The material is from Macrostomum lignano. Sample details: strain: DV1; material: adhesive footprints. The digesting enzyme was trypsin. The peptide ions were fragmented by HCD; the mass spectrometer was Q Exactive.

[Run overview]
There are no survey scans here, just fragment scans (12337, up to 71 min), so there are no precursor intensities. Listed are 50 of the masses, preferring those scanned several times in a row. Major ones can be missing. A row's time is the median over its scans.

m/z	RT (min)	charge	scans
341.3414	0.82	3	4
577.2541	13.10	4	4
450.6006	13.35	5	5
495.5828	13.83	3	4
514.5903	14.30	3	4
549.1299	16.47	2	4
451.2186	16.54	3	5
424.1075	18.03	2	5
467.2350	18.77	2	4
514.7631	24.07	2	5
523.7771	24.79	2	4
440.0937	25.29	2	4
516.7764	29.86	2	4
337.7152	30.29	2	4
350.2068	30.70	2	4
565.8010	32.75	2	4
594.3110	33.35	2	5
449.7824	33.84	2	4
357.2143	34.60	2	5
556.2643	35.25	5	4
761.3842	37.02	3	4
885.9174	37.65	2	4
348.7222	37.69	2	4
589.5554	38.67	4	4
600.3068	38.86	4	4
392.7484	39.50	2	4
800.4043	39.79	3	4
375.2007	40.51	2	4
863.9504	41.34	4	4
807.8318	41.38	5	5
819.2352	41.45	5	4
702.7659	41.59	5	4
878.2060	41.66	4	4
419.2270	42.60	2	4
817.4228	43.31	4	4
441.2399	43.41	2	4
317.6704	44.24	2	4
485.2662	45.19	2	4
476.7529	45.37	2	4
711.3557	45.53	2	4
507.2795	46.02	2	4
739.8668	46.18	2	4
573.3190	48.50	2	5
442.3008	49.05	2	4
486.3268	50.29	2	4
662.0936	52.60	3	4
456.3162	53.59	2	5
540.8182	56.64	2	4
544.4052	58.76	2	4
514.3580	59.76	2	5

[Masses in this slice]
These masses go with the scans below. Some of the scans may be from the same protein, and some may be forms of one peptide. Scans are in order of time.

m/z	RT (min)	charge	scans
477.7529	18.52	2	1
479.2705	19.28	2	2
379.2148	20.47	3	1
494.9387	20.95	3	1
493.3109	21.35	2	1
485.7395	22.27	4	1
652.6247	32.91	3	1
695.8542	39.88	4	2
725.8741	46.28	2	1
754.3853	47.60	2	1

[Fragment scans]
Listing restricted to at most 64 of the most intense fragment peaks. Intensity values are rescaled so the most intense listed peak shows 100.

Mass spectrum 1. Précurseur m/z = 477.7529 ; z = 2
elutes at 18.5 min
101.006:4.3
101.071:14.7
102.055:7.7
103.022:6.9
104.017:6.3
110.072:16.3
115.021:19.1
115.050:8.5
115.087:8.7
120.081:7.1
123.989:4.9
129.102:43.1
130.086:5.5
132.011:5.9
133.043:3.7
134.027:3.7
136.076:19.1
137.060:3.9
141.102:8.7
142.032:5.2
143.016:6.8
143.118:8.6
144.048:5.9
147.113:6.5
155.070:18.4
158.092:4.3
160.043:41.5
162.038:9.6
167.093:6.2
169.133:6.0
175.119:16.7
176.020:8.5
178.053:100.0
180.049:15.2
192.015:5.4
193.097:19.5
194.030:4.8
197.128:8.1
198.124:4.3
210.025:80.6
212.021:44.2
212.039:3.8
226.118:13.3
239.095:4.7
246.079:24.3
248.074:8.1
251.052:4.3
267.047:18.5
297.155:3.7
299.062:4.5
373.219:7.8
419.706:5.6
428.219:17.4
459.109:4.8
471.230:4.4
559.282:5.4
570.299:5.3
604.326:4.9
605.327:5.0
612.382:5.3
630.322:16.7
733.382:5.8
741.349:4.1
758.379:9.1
Peak identities: y1 +R (175.119), y3 +TP (373.219), y5 +AD (559.282), y6 +A (630.322), y7 +Q (758.379), y8^2 +P (428.219), b2 +VP (197.128), y1-NH3 (158.092), y7-NH3 (741.349), y8-NH3^2 (419.706), a2 (169.133), immonium Q (101.071)
Matches: {"VPQAADTPR": "90%"}
Protein: FAD-binding PCMH-type domain-containing protein (BOX15_Mlig031927g1, A0A267FJD6)

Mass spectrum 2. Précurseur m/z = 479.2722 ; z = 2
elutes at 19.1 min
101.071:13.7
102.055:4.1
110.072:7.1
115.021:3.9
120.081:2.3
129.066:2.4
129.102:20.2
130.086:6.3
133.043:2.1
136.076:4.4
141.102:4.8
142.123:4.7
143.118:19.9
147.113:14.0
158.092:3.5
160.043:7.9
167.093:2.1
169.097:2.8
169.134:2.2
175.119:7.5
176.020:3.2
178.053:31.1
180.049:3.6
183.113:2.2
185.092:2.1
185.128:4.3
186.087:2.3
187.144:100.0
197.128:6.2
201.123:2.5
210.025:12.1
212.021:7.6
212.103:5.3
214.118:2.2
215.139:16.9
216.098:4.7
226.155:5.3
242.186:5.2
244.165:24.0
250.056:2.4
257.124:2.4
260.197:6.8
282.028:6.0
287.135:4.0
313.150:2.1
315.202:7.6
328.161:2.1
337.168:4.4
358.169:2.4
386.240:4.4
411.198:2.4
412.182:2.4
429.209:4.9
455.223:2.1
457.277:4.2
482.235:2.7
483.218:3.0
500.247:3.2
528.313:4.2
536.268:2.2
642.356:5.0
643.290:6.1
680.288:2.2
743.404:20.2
Peak identities: y1 +K (147.113), y2 +P (244.165), y3 +A (315.202), y4 +A (386.240), y5 +A (457.277), y6 +A (528.313), y7 +N (642.356), y8 +T (743.404), b2 +TI (215.139), y1-H2O (129.102), y1-NH3 (130.086), y2-H2O (226.155), b2-H2O (197.128), a2 (187.144), internal-AP-CO (141.102), internal-NA-CO (158.092), internal-AP (169.097), internal-NA (186.087), internal-AAA (214.118), internal-TN (216.098), internal-NAA (257.124), internal-TNA (287.135), internal-NAAA (328.161)
Matches: {"TITNAAAAPK": "99%"}
Protein: Uncharacterized protein (BOX15_Mlig006884g1, A0A267GQ02)

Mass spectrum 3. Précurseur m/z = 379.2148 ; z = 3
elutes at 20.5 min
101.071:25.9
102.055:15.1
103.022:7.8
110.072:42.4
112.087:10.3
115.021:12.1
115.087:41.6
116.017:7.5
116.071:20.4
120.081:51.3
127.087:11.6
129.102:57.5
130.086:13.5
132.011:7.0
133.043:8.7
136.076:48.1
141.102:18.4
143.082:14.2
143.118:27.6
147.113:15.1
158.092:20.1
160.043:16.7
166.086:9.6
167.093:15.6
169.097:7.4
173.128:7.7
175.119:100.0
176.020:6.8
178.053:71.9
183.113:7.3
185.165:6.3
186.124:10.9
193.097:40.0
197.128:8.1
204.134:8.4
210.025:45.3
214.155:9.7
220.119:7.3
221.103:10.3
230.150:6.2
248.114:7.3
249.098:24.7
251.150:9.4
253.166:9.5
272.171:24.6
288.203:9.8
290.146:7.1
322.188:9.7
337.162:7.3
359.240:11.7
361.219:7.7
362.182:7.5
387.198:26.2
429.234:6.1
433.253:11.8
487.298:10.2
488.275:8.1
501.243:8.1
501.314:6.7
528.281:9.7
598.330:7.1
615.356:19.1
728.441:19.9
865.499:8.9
Peak identities: y1 +R (175.119), y2 +L (288.203), y3 +A (359.240), y4 +Q (487.298), y5 +Q (615.356), y6 +L (728.441), y7 +H (865.499), y7^2 (433.253), b2 +AA (143.082), y1-NH3 (158.092), y5-NH3 (598.330), a2 (115.087), internal-AQH (337.162), immonium Q (101.071), immonium H (110.072), immonium R-NH3 (112.087)
Matches: {"AAQHLQQALR": "99%"}
Protein: PCI domain-containing protein (BOX15_Mlig003045g1, A0A267F046)

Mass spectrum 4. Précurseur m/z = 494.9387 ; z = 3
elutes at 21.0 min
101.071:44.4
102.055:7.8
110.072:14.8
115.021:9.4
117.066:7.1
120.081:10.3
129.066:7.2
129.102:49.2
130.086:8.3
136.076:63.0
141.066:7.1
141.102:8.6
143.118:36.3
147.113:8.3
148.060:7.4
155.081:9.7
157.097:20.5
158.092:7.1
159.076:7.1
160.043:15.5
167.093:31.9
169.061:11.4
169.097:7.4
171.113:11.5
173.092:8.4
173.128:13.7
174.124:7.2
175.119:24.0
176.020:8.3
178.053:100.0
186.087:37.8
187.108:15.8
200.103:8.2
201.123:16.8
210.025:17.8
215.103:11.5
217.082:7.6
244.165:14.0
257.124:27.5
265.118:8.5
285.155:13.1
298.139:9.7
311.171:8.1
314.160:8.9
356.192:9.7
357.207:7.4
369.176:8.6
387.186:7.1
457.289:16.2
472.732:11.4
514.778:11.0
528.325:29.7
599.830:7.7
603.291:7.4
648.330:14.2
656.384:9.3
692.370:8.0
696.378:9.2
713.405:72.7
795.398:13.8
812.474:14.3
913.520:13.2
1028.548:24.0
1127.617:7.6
Peak identities: y1 +K (147.113), y2 +P (244.165), y4 +GR (457.289), y5 +A (528.325), y6 +Q (656.384), y7 +G (713.405), y7^2 (357.207), y8 +V (812.474), y9 +T (913.520), y10 +D (1028.548), y10^2 (514.778), y11 +V (1127.617), y12^2 +A (599.830), y14^2 +GQ (692.370), b2 +VG (157.097), b3 +Q (285.155), b4 +A (356.192), y1-NH3 (130.086), y7-NH3 (696.378), a2 (129.102), internal-GQA (257.124), internal-AVDT (387.186), immonium Q (101.071)
Matches: {"VGQAVDTVGQAGRPK": "99%"}
Protein: RPN1_RPN2_N domain-containing protein (A0A1I8GY81)

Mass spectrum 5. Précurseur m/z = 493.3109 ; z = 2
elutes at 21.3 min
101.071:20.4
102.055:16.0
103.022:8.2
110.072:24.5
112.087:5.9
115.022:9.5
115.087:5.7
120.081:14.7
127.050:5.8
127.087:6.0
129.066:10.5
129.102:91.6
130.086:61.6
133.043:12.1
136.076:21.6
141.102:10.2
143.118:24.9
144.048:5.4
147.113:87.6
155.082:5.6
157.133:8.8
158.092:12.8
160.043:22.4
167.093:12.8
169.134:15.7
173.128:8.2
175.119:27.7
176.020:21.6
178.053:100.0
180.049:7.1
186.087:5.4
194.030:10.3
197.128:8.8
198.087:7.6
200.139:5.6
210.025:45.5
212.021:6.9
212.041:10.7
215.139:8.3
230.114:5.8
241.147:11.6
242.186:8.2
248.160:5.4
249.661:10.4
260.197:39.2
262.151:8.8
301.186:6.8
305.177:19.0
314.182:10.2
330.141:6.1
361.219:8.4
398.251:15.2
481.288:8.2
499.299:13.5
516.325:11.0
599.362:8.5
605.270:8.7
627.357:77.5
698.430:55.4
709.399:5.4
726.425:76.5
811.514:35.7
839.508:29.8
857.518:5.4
Peak identities: y1 +K (147.113), y2 +L (260.197), b3 +RLQ (398.251), b4 +T (499.299), b5 +Q (627.357), b5^2 (314.182), b6 +V (726.425), b7 +L (839.508), y1-H2O (129.102), y1-NH3 (130.086), y2-H2O (242.186), b4-H2O (481.288), b4-H2O^2 (241.147), b5-H2O^2 (305.177), b6-NH3 (709.399), a5 (599.362), a6 (698.430), a7 (811.514), internal-QT (230.114), immonium Q (101.071), immonium R-NH3 (112.087)
Matches: {"RLQTQVLK": "75%"}
Protein: Small ribosomal subunit protein uS4 (A0A1I8HPE0), if the peptide is right

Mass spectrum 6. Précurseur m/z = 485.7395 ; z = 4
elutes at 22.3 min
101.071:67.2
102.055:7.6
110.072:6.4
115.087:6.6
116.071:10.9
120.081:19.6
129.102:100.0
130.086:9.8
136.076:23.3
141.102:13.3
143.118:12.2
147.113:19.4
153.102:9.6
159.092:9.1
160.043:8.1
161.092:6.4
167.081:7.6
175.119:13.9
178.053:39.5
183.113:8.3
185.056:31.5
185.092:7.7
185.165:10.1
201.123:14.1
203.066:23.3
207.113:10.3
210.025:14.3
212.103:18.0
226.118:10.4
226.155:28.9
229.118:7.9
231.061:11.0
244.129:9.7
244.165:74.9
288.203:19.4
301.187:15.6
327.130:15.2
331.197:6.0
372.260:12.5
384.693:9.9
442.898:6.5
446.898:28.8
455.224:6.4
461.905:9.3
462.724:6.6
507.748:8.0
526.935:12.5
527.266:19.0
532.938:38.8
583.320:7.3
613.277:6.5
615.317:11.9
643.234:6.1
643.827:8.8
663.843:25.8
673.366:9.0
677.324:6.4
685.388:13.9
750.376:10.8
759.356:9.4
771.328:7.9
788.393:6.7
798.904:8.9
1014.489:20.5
Peak identities: y1 +K (147.113), y2 +P (244.165), y3 +K (372.260), y5 +WD (673.366), y6 +D (788.393), y8 +PE (1014.489), y8^2 (507.748), y12^2 (750.376), y13^2 +P (798.904), y13^3 (532.938), b2 +ID (229.118), y1-H2O (129.102), y1-NH3 (130.086), y2-H2O (226.155), b8-NH3^2 (455.224), a2 (201.123), internal-DPN (327.130), internal-PNDKK (583.320), internal-PEDWD (643.234), internal-PEDWDK (771.328), immonium E (102.055), immonium W (159.092)
Matches: {"IDDPNDKKPEDWDKPK": "99%"}
Protein: Calreticulin (BOX15_Mlig004264g3, A0A267FN87)

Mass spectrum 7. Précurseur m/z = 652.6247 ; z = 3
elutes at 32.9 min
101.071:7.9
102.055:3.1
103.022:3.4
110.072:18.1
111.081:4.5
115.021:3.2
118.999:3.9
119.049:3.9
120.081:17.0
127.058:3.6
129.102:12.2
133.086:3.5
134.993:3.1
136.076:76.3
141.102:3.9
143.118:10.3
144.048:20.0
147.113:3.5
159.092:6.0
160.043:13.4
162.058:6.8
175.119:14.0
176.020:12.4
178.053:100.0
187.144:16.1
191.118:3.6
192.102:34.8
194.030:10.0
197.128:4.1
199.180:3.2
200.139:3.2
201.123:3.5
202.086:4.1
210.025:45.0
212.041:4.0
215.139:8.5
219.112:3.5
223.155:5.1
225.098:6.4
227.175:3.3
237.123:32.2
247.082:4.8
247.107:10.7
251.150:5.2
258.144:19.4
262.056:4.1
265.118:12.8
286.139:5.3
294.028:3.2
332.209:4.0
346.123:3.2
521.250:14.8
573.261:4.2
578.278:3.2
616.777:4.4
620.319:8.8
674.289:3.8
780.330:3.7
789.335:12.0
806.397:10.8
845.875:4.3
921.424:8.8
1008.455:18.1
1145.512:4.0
Peak identities: y1 +R (175.119), y4 +SC[Carbamidomethyl]V (521.250), y5 +V (620.319), y6 +W (806.397), y7 +D (921.424), y8 +S (1008.455), y9 +H (1145.512), y9^2 (573.261), y10^2 +S (616.777), y11^2 +D (674.289), y13^2 +TE (789.335), y14^2 +I (845.875), b2 +YT (265.118), y13-H2O^2 (780.330), b2-H2O (247.107), a2 (237.123), internal-TED (346.123), immonium E (102.055), immonium H (110.072), immonium Y (136.076), immonium W (159.092)
Matches: {"YTITEDSHSDWVSC[Carbamidomethyl]VR with an M+1 precursor": "99%"}
Protein: Small ribosomal subunit protein RACK1 (A0A1I8G4W9)

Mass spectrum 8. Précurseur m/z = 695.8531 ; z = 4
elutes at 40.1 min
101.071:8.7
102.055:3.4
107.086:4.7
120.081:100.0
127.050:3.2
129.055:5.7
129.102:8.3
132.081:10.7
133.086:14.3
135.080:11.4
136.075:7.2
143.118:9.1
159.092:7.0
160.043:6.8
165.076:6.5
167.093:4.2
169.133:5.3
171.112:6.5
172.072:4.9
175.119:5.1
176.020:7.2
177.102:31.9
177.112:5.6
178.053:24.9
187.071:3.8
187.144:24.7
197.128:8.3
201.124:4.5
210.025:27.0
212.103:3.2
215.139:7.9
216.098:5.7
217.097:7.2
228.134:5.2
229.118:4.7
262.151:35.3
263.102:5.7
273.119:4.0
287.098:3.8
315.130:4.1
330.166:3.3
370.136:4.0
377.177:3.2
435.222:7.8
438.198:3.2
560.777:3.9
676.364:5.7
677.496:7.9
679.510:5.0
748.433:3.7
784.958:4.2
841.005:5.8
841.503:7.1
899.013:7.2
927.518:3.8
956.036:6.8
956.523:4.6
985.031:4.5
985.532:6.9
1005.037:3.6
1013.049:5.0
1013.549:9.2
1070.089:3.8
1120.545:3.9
Peak identities: nothing assigned
Matches: no reliable match

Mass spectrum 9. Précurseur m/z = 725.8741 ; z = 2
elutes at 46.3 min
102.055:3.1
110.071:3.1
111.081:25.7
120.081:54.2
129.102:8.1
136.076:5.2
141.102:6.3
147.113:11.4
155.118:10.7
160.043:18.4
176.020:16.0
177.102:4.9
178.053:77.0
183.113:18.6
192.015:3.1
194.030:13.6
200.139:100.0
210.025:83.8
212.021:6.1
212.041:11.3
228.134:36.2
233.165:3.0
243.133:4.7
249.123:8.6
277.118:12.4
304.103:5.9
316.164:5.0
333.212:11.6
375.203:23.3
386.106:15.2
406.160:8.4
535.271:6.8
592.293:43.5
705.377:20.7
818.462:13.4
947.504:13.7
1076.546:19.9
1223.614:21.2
Peak identities: y1 +K (147.113), y3 +SV (333.212), y5 +SD (535.271), y6 +G (592.293), y7 +I (705.377), y8 +L (818.462), y9 +E (947.504), y10 +E (1076.546), y11 +F (1223.614), b2 +NL (228.134), b3 +F (375.203), y1-H2O (129.102), a2 (200.139), internal-EL (243.133), internal-FE-CO (249.123), internal-FE (277.118), internal-FEE (406.160), immonium E (102.055), immonium F (120.081)
Matches: {"NLFEELIGSDSVK": "99%"}
Protein: MTS domain-containing protein (A0A1I8JLX0)

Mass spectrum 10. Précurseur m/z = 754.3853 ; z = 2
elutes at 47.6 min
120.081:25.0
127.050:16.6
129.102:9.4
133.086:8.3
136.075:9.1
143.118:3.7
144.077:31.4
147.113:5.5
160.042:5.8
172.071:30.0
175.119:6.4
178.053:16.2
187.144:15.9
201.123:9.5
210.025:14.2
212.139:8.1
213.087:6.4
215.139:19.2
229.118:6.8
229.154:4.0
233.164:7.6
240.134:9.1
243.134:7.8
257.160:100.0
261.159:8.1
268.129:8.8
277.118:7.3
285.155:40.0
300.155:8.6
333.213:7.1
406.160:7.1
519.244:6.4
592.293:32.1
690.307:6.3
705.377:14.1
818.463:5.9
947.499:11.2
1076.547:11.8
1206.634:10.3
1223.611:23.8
Compared with scan 9, the neutral mass is about 57.02 Da heavier. Recurring here: that scan's y1, y3, y6, y7, y8, y9, y10 and y11. Moved by the same mass: that scan's b2 to 285.155.
Peak identities: y1 +K (147.113), y3 +SV (333.213), y6 +GSD (592.293), y7 +I (705.377), y8 +L (818.463), y9 +E (947.499), y10 +E (1076.547), y11 +F (1223.611), b1 +[Carbamidomethyl]-N (172.071), b2 +L (285.155), b5 +FEE (690.307), y1-H2O (129.102), y2-NH3 (229.154), b2-NH3 (268.129), a1 (144.077), a2 (257.160), internal-EL-CO (215.139), internal-LF-CO (233.164), internal-EL (243.134), internal-LF (261.159), internal-FE (277.118), internal-FEE (406.160), internal-LFEE (519.244), immonium F (120.081)
Matches: {"[Carbamidomethyl]-NLFEELIGSDSVK": "85%"}
Protein: MTS domain-containing protein (A0A1I8JLX0)

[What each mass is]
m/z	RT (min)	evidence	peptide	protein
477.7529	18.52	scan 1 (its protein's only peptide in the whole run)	VPQAADTPR	FAD-binding PCMH-type domain-containing protein (A0A267FJD6) (rests on one peptide)
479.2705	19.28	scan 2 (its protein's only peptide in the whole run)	TITNAAAAPK	Uncharacterized protein (A0A267GQ02) (rests on one peptide)
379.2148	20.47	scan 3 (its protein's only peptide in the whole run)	AAQHLQQALR	PCI domain-containing protein (A0A267F046) (rests on one peptide)
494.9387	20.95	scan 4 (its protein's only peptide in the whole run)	VGQAVDTVGQAGRPK	RPN1_RPN2_N domain-containing protein (A0A1I8GY81) (rests on one peptide)
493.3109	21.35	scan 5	RLQTQVLK (uncertain)	Small ribosomal subunit protein uS4 (A0A1I8HPE0), if the peptide is right
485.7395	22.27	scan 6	IDDPNDKKPEDWDKPK	Calreticulin (A0A267FN87)
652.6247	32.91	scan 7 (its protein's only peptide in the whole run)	YTITEDSHSDWVSC[Carbamidomethyl]VR with an M+1 precursor	Small ribosomal subunit protein RACK1 (A0A1I8G4W9) (rests on one peptide)
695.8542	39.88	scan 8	unknown	-
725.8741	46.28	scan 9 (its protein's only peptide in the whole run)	NLFEELIGSDSVK	MTS domain-containing protein (A0A1I8JLX0) (rests on one peptide)
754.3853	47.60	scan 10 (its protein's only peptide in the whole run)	[Carbamidomethyl]-NLFEELIGSDSVK	MTS domain-containing protein (A0A1I8JLX0) (rests on one peptide)